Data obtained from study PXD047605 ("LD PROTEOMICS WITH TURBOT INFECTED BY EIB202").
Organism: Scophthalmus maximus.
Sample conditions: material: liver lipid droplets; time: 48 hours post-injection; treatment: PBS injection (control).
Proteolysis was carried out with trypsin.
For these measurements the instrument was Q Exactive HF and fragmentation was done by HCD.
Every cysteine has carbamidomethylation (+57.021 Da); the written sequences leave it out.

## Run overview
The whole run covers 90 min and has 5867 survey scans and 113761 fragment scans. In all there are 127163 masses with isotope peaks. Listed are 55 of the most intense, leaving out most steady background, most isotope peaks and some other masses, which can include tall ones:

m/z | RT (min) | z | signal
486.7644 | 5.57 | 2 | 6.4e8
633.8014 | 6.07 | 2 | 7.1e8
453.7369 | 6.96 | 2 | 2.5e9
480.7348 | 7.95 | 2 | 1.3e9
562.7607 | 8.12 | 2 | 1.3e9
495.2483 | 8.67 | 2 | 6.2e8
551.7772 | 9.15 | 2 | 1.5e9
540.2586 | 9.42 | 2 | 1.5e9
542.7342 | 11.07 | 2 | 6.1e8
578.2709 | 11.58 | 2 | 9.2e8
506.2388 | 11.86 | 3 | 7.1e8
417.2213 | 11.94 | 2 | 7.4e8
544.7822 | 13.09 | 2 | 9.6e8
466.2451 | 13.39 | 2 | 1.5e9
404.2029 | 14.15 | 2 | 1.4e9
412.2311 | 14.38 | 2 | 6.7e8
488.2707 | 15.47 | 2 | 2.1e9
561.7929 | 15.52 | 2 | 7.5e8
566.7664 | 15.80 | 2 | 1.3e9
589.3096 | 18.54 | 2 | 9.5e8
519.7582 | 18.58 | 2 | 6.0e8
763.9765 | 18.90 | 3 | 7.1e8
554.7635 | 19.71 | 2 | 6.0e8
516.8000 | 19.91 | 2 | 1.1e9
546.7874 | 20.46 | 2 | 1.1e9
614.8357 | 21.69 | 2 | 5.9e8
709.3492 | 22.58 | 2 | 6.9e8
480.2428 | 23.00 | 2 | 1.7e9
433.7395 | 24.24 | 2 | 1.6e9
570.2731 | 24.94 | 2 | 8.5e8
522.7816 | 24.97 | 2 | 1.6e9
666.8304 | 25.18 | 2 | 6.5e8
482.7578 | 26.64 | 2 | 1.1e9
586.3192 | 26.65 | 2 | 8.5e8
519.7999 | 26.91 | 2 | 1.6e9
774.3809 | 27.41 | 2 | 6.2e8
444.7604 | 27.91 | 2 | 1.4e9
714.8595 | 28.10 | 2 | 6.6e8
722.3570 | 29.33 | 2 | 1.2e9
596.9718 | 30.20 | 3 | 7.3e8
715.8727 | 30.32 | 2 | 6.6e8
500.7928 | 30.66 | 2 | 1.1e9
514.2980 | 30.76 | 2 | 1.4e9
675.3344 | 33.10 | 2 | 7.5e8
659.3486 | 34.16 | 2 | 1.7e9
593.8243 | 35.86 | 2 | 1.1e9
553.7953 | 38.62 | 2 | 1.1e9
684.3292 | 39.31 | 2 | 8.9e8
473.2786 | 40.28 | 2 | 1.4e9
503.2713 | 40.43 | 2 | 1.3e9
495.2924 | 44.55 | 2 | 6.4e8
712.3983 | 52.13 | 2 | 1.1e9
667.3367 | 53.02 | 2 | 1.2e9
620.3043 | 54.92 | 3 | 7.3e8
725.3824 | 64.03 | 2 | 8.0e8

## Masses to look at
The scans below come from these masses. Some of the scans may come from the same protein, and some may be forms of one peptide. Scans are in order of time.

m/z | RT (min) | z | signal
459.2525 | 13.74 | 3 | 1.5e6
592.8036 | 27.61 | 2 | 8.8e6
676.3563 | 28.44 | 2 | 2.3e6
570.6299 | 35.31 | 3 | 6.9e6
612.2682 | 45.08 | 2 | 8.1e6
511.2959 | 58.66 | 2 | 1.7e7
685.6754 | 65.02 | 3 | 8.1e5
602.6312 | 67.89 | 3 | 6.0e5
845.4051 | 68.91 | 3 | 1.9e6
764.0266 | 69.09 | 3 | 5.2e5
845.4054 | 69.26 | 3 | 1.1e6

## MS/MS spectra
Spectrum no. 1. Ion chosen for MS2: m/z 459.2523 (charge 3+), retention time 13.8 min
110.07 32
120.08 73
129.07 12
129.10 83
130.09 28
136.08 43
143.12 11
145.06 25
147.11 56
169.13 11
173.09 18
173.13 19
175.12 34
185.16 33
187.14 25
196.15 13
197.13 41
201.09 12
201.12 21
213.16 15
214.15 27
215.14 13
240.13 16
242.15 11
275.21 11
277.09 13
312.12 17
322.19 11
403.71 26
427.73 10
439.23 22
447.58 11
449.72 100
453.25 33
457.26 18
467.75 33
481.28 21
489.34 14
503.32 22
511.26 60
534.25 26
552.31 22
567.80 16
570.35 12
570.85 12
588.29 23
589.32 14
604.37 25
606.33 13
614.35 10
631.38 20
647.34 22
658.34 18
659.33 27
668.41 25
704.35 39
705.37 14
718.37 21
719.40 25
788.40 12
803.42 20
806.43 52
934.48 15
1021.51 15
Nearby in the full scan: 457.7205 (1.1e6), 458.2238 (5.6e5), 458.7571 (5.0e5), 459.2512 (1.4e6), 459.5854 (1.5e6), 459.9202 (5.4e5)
Match: QLLSGASDDTLKK (confidence 99%)
Fragment ions:
110.07 32 unknown
120.08 73 unknown
129.07 12 unknown
129.10 83 y1-H2O
130.09 28 y1-NH3
136.08 43 unknown
143.12 11 unknown
145.06 25 unknown
147.11 56 y1
169.13 11 unknown
173.09 18 unknown
173.13 19 unknown
175.12 34 unknown
185.16 33 unknown
187.14 25 unknown
196.15 13 unknown
197.13 41 unknown
201.09 12 unknown
201.12 21 unknown
213.16 15 unknown
214.15 27 a2
215.14 13 unknown
240.13 16 unknown
242.15 11 b2
275.21 11 y2
277.09 13 unknown
312.12 17 unknown
322.19 11 unknown
403.71 26 y7^2+
427.73 10 unknown
439.23 22 y8^2+
447.58 11 unknown
449.72 100 unknown
453.25 33 prec-H2O^3+
457.26 18 unknown
467.75 33 y9^2+
481.28 21 b5-H2O
489.34 14 y4
503.32 22 unknown
511.26 60 y10^2+
534.25 26 unknown
552.31 22 b6-H2O
567.80 16 y11^2+
570.35 12 unknown
570.85 12 unknown
588.29 23 unknown
589.32 14 unknown
604.37 25 y5
606.33 13 b12-H2O^2+
614.35 10 unknown
631.38 20 unknown
647.34 22 unknown
658.34 18 unknown
659.33 27 unknown
668.41 25 unknown
704.35 39 unknown
705.37 14 unknown
718.37 21 unknown
719.40 25 y6
788.40 12 y7-H2O
803.42 20 unknown
806.43 52 y7
934.48 15 y9
1021.51 15 y10

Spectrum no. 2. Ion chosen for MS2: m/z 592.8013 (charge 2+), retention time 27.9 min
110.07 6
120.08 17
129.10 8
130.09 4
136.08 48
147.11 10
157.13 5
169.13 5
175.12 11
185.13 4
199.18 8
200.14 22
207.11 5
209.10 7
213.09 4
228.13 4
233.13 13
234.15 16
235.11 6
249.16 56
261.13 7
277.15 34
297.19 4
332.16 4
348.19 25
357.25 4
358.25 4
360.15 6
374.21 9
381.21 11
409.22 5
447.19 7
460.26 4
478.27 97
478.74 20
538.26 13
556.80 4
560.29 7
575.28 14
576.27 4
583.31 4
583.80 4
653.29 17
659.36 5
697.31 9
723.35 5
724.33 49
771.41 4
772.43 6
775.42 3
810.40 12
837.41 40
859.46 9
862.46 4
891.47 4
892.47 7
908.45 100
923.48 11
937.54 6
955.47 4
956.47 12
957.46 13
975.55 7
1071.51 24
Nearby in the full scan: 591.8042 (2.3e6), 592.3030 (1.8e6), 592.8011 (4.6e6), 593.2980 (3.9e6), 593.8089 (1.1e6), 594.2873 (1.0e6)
Match: IYALADEAYR (confidence 99%)
Fragment ions:
110.07 6 unknown
120.08 17 unknown
129.10 8 unknown
130.09 4 unknown
136.08 48 imm(Y)
147.11 10 unknown
157.13 5 int. AL-CO
169.13 5 unknown
175.12 11 y1
185.13 4 int. AL
199.18 8 unknown
200.14 22 unknown
207.11 5 int. YA-CO
209.10 7 unknown
213.09 4 unknown
228.13 4 unknown
233.13 13 unknown
234.15 16 unknown
235.11 6 int. YA
249.16 56 a2
261.13 7 unknown
277.15 34 b2
297.19 4 unknown
332.16 4 unknown
348.19 25 b3
357.25 4 unknown
358.25 4 unknown
360.15 6 unknown
374.21 9 unknown
381.21 11 unknown
409.22 5 y3
447.19 7 unknown
460.26 4 unknown
478.27 97 unknown
478.74 20 unknown
538.26 13 y4
556.80 4 unknown
560.29 7 unknown
575.28 14 unknown
576.27 4 unknown
583.31 4 unknown
583.80 4 unknown
653.29 17 y5
659.36 5 unknown
697.31 9 unknown
723.35 5 unknown
724.33 49 y6
771.41 4 unknown
772.43 6 unknown
775.42 3 unknown
810.40 12 unknown
837.41 40 y7
859.46 9 unknown
862.46 4 unknown
891.47 4 unknown
892.47 7 unknown
908.45 100 y8
923.48 11 unknown
937.54 6 unknown
955.47 4 unknown
956.47 12 unknown
957.46 13 unknown
975.55 7 unknown
1071.51 24 y9

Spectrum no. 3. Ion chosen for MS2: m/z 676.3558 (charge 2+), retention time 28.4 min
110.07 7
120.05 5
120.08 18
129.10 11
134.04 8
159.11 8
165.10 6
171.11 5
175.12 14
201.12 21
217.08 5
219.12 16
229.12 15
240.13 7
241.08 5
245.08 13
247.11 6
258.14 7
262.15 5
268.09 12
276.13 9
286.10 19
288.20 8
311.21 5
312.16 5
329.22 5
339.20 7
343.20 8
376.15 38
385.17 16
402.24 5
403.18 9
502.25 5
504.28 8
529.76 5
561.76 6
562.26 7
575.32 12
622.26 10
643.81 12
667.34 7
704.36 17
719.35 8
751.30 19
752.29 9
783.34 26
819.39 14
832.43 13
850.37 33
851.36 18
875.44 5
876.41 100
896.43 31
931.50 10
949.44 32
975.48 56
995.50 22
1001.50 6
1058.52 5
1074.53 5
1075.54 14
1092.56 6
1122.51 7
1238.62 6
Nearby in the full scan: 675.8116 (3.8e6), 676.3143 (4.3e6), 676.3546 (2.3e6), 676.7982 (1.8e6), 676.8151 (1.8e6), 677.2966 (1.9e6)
Match: IGSVVISM(ox)NPYR (confidence 95%)
Fragment ions:
110.07 7 unknown
120.05 5 unknown
120.08 18 unknown
129.10 11 unknown
134.04 8 unknown
159.11 8 unknown
165.10 6 unknown
171.11 5 b2
175.12 14 y1
201.12 21 unknown
217.08 5 unknown
219.12 16 unknown
229.12 15 unknown
240.13 7 b3-H2O
241.08 5 unknown
245.08 13 unknown
247.11 6 unknown
258.14 7 b3
262.15 5 unknown
268.09 12 unknown
276.13 9 unknown
286.10 19 unknown
288.20 8 unknown
311.21 5 unknown
312.16 5 unknown
329.22 5 unknown
339.20 7 b4-H2O
343.20 8 unknown
376.15 38 unknown
385.17 16 unknown
402.24 5 unknown
403.18 9 unknown
502.25 5 unknown
504.28 8 unknown
529.76 5 unknown
561.76 6 unknown
562.26 7 unknown
575.32 12 unknown
622.26 10 unknown
643.81 12 unknown
667.34 7 unknown
704.36 17 unknown
719.35 8 y6-CH4SO
751.30 19 unknown
752.29 9 unknown
783.34 26 y6
819.39 14 unknown
832.43 13 y7-CH4SO
850.37 33 unknown
851.36 18 unknown
875.44 5 unknown
876.41 100 unknown
896.43 31 y7
931.50 10 y8-CH4SO
949.44 32 unknown
975.48 56 unknown
995.50 22 y8
1001.50 6 unknown
1058.52 5 unknown
1074.53 5 unknown
1075.54 14 unknown
1092.56 6 unknown
1122.51 7 unknown
1238.62 6 y11

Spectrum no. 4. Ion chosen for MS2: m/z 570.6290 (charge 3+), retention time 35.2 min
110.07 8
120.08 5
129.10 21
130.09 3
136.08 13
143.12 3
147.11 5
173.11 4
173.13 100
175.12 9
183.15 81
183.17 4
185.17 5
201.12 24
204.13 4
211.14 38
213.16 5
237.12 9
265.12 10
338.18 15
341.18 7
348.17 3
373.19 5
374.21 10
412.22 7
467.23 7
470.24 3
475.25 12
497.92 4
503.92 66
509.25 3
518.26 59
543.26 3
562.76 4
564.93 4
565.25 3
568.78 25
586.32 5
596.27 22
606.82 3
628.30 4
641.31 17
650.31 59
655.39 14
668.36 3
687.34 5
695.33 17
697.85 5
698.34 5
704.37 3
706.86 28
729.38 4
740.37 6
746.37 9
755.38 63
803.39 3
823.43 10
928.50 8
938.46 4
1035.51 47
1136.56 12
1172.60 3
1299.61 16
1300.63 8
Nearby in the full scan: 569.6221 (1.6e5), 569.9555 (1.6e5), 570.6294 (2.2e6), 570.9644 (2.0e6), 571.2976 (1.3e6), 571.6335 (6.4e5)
Match: SLPIYTPDKVEEYR (confidence 99%)
Fragment ions:
110.07 8 unknown
120.08 5 unknown
129.10 21 unknown
130.09 3 unknown
136.08 13 imm(Y)
143.12 3 unknown
147.11 5 unknown
173.11 4 unknown
173.13 100 a2
175.12 9 y1
183.15 81 int. LP-CO
183.17 4 unknown
185.17 5 unknown
201.12 24 b2
204.13 4 unknown
211.14 38 int. LP
213.16 5 unknown
237.12 9 int. YT-CO
265.12 10 int. YT
338.18 15 y2
341.18 7 int. PDK
348.17 3 y5^2+
373.19 5 unknown
374.21 10 int. PIY
412.22 7 y6^2+
467.23 7 y3
470.24 3 unknown
475.25 12 int. PIYT
497.92 4 unknown
503.92 66 y12^3+
509.25 3 y8-H2O^2+
518.26 59 y8^2+
543.26 3 unknown
562.76 4 unknown
564.93 4 unknown
565.25 3 unknown
568.78 25 y9^2+
586.32 5 unknown
596.27 22 y4
606.82 3 unknown
628.30 4 unknown
641.31 17 y10-H2O^2+
650.31 59 y10^2+
655.39 14 unknown
668.36 3 unknown
687.34 5 unknown
695.33 17 y5
697.85 5 y11-H2O^2+
698.34 5 y11-NH3^2+
704.37 3 unknown
706.86 28 y11^2+
729.38 4 unknown
740.37 6 unknown
746.37 9 y12-H2O^2+
755.38 63 y12^2+
803.39 3 unknown
823.43 10 y6
928.50 8 unknown
938.46 4 y7
1035.51 47 y8
1136.56 12 y9
1172.60 3 unknown
1299.61 16 y10
1300.63 8 unknown

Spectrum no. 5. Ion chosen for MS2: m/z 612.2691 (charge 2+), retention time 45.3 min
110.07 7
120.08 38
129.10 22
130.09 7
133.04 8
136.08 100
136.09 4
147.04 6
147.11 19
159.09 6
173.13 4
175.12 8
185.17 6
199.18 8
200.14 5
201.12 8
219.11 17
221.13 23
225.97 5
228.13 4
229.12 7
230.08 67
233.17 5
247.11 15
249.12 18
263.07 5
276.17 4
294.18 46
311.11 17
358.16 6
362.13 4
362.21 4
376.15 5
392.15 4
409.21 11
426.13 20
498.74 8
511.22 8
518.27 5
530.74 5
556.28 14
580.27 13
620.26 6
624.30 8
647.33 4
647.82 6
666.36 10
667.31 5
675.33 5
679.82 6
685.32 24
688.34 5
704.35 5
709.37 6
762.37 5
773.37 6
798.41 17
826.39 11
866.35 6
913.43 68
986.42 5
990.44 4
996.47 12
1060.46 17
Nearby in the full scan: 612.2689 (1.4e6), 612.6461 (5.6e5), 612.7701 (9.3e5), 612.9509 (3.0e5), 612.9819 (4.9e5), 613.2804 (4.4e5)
Match: YM(ox)DIEFDFK (confidence 99%)
Fragment ions:
110.07 7 unknown
120.08 38 imm(F)
129.10 22 y1-H2O
130.09 7 y1-NH3
133.04 8 unknown
136.08 100 imm(Y)
136.09 4 unknown
147.04 6 unknown
147.11 19 y1
159.09 6 unknown
173.13 4 unknown
175.12 8 unknown
185.17 6 unknown
199.18 8 unknown
200.14 5 unknown
201.12 8 int. DI-CO
219.11 17 unknown
221.13 23 unknown
225.97 5 unknown
228.13 4 unknown
229.12 7 int. DI
230.08 67 unknown
233.17 5 unknown
247.11 15 b2-CH4SO
249.12 18 unknown
263.07 5 int. M(ox)D
276.17 4 y2-H2O
294.18 46 y2
311.11 17 b2
358.16 6 int. DIE
362.13 4 b3-CH4SO
362.21 4 unknown
376.15 5 int. M(ox)DI
392.15 4 int. EFD
409.21 11 y3
426.13 20 b3
498.74 8 y8-CH4SO^2+
511.22 8 unknown
518.27 5 unknown
530.74 5 y8^2+
556.28 14 y4
580.27 13 prec-CH4SO^2+
620.26 6 unknown
624.30 8 unknown
647.33 4 unknown
647.82 6 unknown
666.36 10 unknown
667.31 5 y5-H2O
675.33 5 unknown
679.82 6 unknown
685.32 24 y5
688.34 5 unknown
704.35 5 unknown
709.37 6 unknown
762.37 5 unknown
773.37 6 unknown
798.41 17 y6
826.39 11 unknown
866.35 6 b7-CH4SO
913.43 68 y7
986.42 5 unknown
990.44 4 unknown
996.47 12 y8-CH4SO
1060.46 17 y8

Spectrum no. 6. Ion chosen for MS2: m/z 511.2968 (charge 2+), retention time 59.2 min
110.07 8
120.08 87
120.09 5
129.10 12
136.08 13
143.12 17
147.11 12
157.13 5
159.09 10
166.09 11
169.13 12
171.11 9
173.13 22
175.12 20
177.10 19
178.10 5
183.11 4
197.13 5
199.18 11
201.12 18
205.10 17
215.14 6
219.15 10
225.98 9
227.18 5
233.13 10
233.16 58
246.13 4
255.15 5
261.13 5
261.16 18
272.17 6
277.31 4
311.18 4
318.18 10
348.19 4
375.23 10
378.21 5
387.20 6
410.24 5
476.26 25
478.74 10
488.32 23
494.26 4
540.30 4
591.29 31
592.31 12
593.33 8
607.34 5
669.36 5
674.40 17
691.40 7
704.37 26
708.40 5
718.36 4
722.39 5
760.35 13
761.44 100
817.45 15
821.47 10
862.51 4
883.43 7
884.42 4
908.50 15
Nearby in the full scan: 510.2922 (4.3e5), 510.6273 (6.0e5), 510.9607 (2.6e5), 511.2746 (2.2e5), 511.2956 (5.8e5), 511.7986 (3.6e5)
Match: LFSWLVTR (confidence 99%)
Fragment ions:
110.07 8 unknown
120.08 87 imm(F)
120.09 5 unknown
129.10 12 unknown
136.08 13 unknown
143.12 17 unknown
147.11 12 unknown
157.13 5 unknown
159.09 10 imm(W)
166.09 11 unknown
169.13 12 unknown
171.11 9 unknown
173.13 22 int. VT-CO
175.12 20 y1
177.10 19 unknown
178.10 5 unknown
183.11 4 int. VT-H2O
197.13 5 unknown
199.18 11 unknown
201.12 18 int. VT
205.10 17 unknown
215.14 6 unknown
219.15 10 unknown
225.98 9 unknown
227.18 5 unknown
233.13 10 unknown
233.16 58 a2
246.13 4 unknown
255.15 5 unknown
261.13 5 unknown
261.16 18 b2
272.17 6 unknown
277.31 4 unknown
311.18 4 unknown
318.18 10 unknown
348.19 4 b3
375.23 10 y3
378.21 5 unknown
387.20 6 int. SWL
410.24 5 unknown
476.26 25 unknown
478.74 10 unknown
488.32 23 y4
494.26 4 unknown
540.30 4 unknown
591.29 31 unknown
592.31 12 unknown
593.33 8 unknown
607.34 5 unknown
669.36 5 unknown
674.40 17 y5
691.40 7 unknown
704.37 26 unknown
708.40 5 unknown
718.36 4 unknown
722.39 5 unknown
760.35 13 unknown
761.44 100 y6
817.45 15 unknown
821.47 10 unknown
862.51 4 unknown
883.43 7 unknown
884.42 4 unknown
908.50 15 y7

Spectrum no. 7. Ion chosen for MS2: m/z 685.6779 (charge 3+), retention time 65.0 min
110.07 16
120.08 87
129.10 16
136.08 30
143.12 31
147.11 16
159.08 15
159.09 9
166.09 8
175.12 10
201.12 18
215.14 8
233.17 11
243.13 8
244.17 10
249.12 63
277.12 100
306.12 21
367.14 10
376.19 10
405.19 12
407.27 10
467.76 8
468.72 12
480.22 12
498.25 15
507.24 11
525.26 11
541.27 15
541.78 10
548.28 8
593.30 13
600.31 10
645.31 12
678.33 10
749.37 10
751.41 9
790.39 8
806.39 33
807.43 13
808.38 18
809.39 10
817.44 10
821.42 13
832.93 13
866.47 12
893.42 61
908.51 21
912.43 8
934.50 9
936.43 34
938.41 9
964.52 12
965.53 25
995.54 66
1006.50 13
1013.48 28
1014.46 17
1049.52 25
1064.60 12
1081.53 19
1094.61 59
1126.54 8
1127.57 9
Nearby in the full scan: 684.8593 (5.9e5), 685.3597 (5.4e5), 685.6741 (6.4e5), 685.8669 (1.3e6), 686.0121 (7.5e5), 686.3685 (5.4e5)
Match: NFHVFYQLLSGASDDTLK (confidence 99%)
Fragment ions:
110.07 16 imm(H)
120.08 87 imm(F)
129.10 16 y1-H2O
136.08 30 imm(Y)
143.12 31 unknown
147.11 16 y1
159.08 15 unknown
159.09 9 unknown
166.09 8 unknown
175.12 10 unknown
201.12 18 unknown
215.14 8 unknown
233.17 11 unknown
243.13 8 unknown
244.17 10 unknown
249.12 63 unknown
277.12 100 unknown
306.12 21 unknown
367.14 10 unknown
376.19 10 unknown
405.19 12 unknown
407.27 10 unknown
467.76 8 unknown
468.72 12 b7^2+
480.22 12 unknown
498.25 15 b4
507.24 11 unknown
525.26 11 b8^2+
541.27 15 unknown
541.78 10 unknown
548.28 8 unknown
593.30 13 unknown
600.31 10 unknown
645.31 12 b5
678.33 10 y6
749.37 10 y7
751.41 9 unknown
790.39 8 b14^2+
806.39 33 y8
807.43 13 unknown
808.38 18 b6
809.39 10 unknown
817.44 10 unknown
821.42 13 unknown
832.93 13 unknown
866.47 12 unknown
893.42 61 y9
908.51 21 unknown
912.43 8 unknown
934.50 9 unknown
936.43 34 b7
938.41 9 unknown
964.52 12 unknown
965.53 25 unknown
995.54 66 unknown
1006.50 13 y10
1013.48 28 unknown
1014.46 17 unknown
1049.52 25 b8
1064.60 12 unknown
1081.53 19 unknown
1094.61 59 unknown
1126.54 8 unknown
1127.57 9 unknown
Probable co-eluting peptide: FEVSTDSVVLFK, 2+, precursor 685.87. Ions: b2 277.12, b3 376.19, y3 407.27, y8 908.51, y9 995.54, y10 1094.61

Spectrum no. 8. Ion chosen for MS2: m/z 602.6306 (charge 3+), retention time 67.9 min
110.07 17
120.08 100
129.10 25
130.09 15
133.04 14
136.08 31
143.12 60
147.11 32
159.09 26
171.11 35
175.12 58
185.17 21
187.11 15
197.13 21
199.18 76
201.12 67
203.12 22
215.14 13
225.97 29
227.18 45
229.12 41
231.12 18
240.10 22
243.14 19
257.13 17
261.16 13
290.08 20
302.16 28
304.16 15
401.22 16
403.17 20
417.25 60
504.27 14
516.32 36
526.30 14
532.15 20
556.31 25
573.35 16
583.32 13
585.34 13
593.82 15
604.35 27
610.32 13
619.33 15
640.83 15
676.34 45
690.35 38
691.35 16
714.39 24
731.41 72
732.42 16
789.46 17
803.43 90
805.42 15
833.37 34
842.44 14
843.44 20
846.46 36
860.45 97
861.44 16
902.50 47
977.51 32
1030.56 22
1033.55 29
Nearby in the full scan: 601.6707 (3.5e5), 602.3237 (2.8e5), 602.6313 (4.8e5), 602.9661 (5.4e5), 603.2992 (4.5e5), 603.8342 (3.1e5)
Match: EMCELLGIEQSVLER (confidence 99%)
Fragment ions:
110.07 17 unknown
120.08 100 unknown
129.10 25 unknown
130.09 15 unknown
133.04 14 imm(C(cam))
136.08 31 unknown
143.12 60 unknown
147.11 32 unknown
159.09 26 unknown
171.11 35 unknown
175.12 58 y1
185.17 21 unknown
187.11 15 unknown
197.13 21 unknown
199.18 76 unknown
201.12 67 unknown
203.12 22 unknown
215.14 13 unknown
225.97 29 unknown
227.18 45 unknown
229.12 41 unknown
231.12 18 unknown
240.10 22 unknown
243.14 19 unknown
257.13 17 unknown
261.16 13 unknown
290.08 20 unknown
302.16 28 unknown
304.16 15 y2
401.22 16 unknown
403.17 20 int. CEL
417.25 60 y3
504.27 14 unknown
516.32 36 y4
526.30 14 unknown
532.15 20 b4-H2O
556.31 25 unknown
573.35 16 unknown
583.32 13 unknown
585.34 13 y5-H2O
593.82 15 unknown
604.35 27 unknown
610.32 13 unknown
619.33 15 unknown
640.83 15 unknown
676.34 45 unknown
690.35 38 unknown
691.35 16 unknown
714.39 24 y6-NH3
731.41 72 y6
732.42 16 unknown
789.46 17 unknown
803.43 90 unknown
805.42 15 unknown
833.37 34 b7
842.44 14 y7-H2O
843.44 20 unknown
846.46 36 unknown
860.45 97 y7
861.44 16 unknown
902.50 47 unknown
977.51 32 unknown
1030.56 22 y9
1033.55 29 unknown

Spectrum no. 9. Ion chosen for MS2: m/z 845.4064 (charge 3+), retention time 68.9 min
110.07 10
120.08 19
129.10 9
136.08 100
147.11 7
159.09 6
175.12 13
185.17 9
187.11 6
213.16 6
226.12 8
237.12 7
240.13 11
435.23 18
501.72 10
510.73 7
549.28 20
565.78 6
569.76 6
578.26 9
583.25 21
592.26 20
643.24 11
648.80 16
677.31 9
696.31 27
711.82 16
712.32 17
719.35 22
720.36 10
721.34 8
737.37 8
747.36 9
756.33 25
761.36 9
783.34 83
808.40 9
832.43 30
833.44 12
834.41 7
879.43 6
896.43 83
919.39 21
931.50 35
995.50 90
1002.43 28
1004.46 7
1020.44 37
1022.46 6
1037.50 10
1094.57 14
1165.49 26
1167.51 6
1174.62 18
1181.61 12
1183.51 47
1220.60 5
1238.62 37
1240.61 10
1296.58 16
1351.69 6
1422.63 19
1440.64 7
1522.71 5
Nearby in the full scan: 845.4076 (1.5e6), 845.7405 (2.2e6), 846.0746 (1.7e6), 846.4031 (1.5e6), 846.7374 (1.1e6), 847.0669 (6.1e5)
Relative to scan 3, this peptide measures about 1182.50 Da heavier. Recurring here: that scan's y1, y6, y7, y8 and y11. Shifted by that mass: scan 3's b3 to 1440.64 (b12 here).
Match: FDHNEIYTYIGSVVISM(ox)NPYR (confidence 99%)
Fragment ions:
110.07 10 imm(H)
120.08 19 imm(F)
129.10 9 unknown
136.08 100 imm(Y)
147.11 7 unknown
159.09 6 unknown
175.12 13 y1
185.17 9 int. VI-CO
187.11 6 int. SV
213.16 6 int. VI
226.12 8 unknown
237.12 7 unknown
240.13 11 unknown
435.23 18 y3
501.72 10 b8-H2O^2+
510.73 7 b8^2+
549.28 20 y4
565.78 6 unknown
569.76 6 unknown
578.26 9 unknown
583.25 21 b9-H2O^2+
592.26 20 b9^2+
643.24 11 b5
648.80 16 b10^2+
677.31 9 b11^2+
696.31 27 y5
711.82 16 b12-H2O^2+
712.32 17 b12-H2O^2+ isotope
719.35 22 y6-CH4SO
720.36 10 unknown
721.34 8 unknown
737.37 8 unknown
747.36 9 unknown
756.33 25 b6
761.36 9 b13-H2O^2+
783.34 83 y6
808.40 9 y14^2+
832.43 30 y7-CH4SO
833.44 12 unknown
834.41 7 unknown
879.43 6 unknown
896.43 83 y7
919.39 21 b7
931.50 35 y8-CH4SO
995.50 90 y8
1002.43 28 b8-H2O
1004.46 7 unknown
1020.44 37 b8
1022.46 6 unknown
1037.50 10 unknown
1094.57 14 y9
1165.49 26 b9-H2O
1167.51 6 unknown
1174.62 18 y11-CH4SO
1181.61 12 unknown
1183.51 47 b9
1220.60 5 y11-H2O
1238.62 37 y11
1240.61 10 unknown
1296.58 16 b10
1351.69 6 y12
1422.63 19 b12-H2O
1440.64 7 b12
1522.71 5 unknown

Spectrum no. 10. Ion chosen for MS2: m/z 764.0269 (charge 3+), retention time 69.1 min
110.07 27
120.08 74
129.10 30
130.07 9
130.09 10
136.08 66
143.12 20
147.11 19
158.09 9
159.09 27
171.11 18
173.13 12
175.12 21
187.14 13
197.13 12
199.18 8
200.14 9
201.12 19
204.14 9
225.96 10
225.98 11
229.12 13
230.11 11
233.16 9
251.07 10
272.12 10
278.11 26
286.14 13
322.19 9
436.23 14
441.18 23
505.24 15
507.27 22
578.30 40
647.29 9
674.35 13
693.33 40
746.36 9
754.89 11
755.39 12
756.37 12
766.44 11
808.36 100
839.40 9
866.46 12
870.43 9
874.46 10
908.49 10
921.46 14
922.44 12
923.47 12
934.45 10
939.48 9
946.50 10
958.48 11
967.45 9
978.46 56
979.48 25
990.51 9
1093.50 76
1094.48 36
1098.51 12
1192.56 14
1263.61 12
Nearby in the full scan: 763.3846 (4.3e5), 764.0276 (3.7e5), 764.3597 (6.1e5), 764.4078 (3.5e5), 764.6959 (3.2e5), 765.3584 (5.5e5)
Match: YNYLSLDSAAVN(deam)GLDDAANFR (confidence 99%)
Fragment ions:
110.07 27 unknown
120.08 74 imm(F)
129.10 30 unknown
130.07 9 unknown
130.09 10 unknown
136.08 66 imm(Y)
143.12 20 int. AV-CO
147.11 19 unknown
158.09 9 y1-NH3
159.09 27 unknown
171.11 18 int. AV
173.13 12 int. LS-CO
175.12 21 y1
187.14 13 unknown
197.13 12 unknown
199.18 8 unknown
200.14 9 unknown
201.12 19 int. LS
204.14 9 unknown
225.96 10 unknown
225.98 11 unknown
229.12 13 int. LD
230.11 11 int. SAA
233.16 9 unknown
251.07 10 unknown
272.12 10 int. VN(deam)G
278.11 26 b2
286.14 13 int. AVN(deam)
322.19 9 y2
436.23 14 y3
441.18 23 b3
505.24 15 unknown
507.27 22 y4
578.30 40 y5
647.29 9 unknown
674.35 13 unknown
693.33 40 y6
746.36 9 unknown
754.89 11 unknown
755.39 12 unknown
756.37 12 unknown
766.44 11 unknown
808.36 100 y7
839.40 9 unknown
866.46 12 unknown
870.43 9 unknown
874.46 10 unknown
908.49 10 unknown
921.46 14 unknown
922.44 12 unknown
923.47 12 unknown
934.45 10 unknown
939.48 9 unknown
946.50 10 unknown
958.48 11 unknown
967.45 9 unknown
978.46 56 y9
979.48 25 unknown
990.51 9 unknown
1093.50 76 y10
1094.48 36 unknown
1098.51 12 b10
1192.56 14 y11
1263.61 12 unknown

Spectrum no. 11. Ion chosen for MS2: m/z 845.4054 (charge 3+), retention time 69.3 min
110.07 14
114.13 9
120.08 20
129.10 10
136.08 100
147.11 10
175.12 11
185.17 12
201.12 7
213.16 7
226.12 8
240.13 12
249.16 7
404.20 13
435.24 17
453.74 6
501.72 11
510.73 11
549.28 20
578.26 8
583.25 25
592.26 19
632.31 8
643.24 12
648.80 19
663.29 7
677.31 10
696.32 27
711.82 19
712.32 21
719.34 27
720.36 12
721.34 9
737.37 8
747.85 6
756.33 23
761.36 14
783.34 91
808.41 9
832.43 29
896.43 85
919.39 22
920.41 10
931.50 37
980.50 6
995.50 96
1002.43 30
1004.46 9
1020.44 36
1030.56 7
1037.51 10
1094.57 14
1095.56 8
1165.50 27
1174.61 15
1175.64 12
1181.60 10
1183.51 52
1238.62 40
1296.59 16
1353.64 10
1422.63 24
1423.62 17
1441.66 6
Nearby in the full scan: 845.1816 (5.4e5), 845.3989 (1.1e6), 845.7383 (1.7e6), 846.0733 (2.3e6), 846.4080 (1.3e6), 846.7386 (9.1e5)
The same precursor as scan 9 and at about the same time. The peaks in common include scan 9's y4, y5, y6, y7, y8, y9, y11 and y14^2+.
Match: FDHNEIYTYIGSVVISM(ox)NPYR (confidence 99%)
Fragment ions:
110.07 14 imm(H)
114.13 9 unknown
120.08 20 imm(F)
129.10 10 unknown
136.08 100 imm(Y)
147.11 10 unknown
175.12 11 y1
185.17 12 int. VI-CO
201.12 7 int. IS
213.16 7 int. VI
226.12 8 unknown
240.13 12 unknown
249.16 7 unknown
404.20 13 unknown
435.24 17 y3
453.74 6 unknown
501.72 11 b8-H2O^2+
510.73 11 b8^2+
549.28 20 y4
578.26 8 unknown
583.25 25 b9-H2O^2+
592.26 19 b9^2+
632.31 8 y5-CH4SO
643.24 12 b5
648.80 19 b10^2+
663.29 7 unknown
677.31 10 b11^2+
696.32 27 y5
711.82 19 b12-H2O^2+
712.32 21 b12-NH3^2+
719.34 27 y6-CH4SO
720.36 12 unknown
721.34 9 unknown
737.37 8 unknown
747.85 6 unknown
756.33 23 b6
761.36 14 b13-H2O^2+
783.34 91 y6
808.41 9 y14^2+
832.43 29 y7-CH4SO
896.43 85 y7
919.39 22 b7
920.41 10 unknown
931.50 37 y8-CH4SO
980.50 6 unknown
995.50 96 y8
1002.43 30 b8-H2O
1004.46 9 unknown
1020.44 36 b8
1030.56 7 unknown
1037.51 10 unknown
1094.57 14 y9
1095.56 8 unknown
1165.50 27 b9-H2O
1174.61 15 y11-CH4SO
1175.64 12 unknown
1181.60 10 y10
1183.51 52 b9
1238.62 40 y11
1296.59 16 b10
1353.64 10 unknown
1422.63 24 b12-H2O
1423.62 17 b12-NH3
1441.66 6 unknown

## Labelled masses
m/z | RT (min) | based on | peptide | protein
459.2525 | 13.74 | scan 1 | QLLSGASDDTLKK | Unconventional myosin-Ib (A0A6A4S2A2)
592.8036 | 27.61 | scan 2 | IYALADEAYR | Unconventional myosin-Ib (A0A6A4S2A2)
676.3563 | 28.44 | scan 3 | IGSVVISM(ox)NPYR | Unconventional myosin-Ib (A0A6A4S2A2)
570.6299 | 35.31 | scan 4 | SLPIYTPDKVEEYR | Unconventional myosin-Ib (A0A6A4S2A2)
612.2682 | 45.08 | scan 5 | YM(ox)DIEFDFK | Unconventional myosin-Ib (A0A6A4S2A2)
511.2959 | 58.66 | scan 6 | LFSWLVTR | Unconventional myosin-Ib (A0A6A4S2A2)
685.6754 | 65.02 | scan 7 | NFHVFYQLLSGASDDTLK | Unconventional myosin-Ib (A0A6A4S2A2)
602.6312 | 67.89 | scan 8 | EMCELLGIEQSVLER | Unconventional myosin-Ib (A0A6A4S2A2)
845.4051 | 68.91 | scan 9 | FDHNEIYTYIGSVVISM(ox)NPYR | Unconventional myosin-Ib (A0A6A4S2A2)
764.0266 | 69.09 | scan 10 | YNYLSLDSAAVN(deam)GLDDAANFR | Unconventional myosin-Ib (A0A6A4S2A2)
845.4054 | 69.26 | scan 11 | FDHNEIYTYIGSVVISM(ox)NPYR | Unconventional myosin-Ib (A0A6A4S2A2)

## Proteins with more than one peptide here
- Scans 1, 2, 3, 4, 5, 6, 7, 8, 9, 10 and 11: 10 peptides of Unconventional myosin-Ib (F2P81_021092, A0A6A4S2A2). These scans cover residues 57-91, 102-111, 187-195, 222-240, 250-270, 326-340 and 378-385 of its 1187 residues.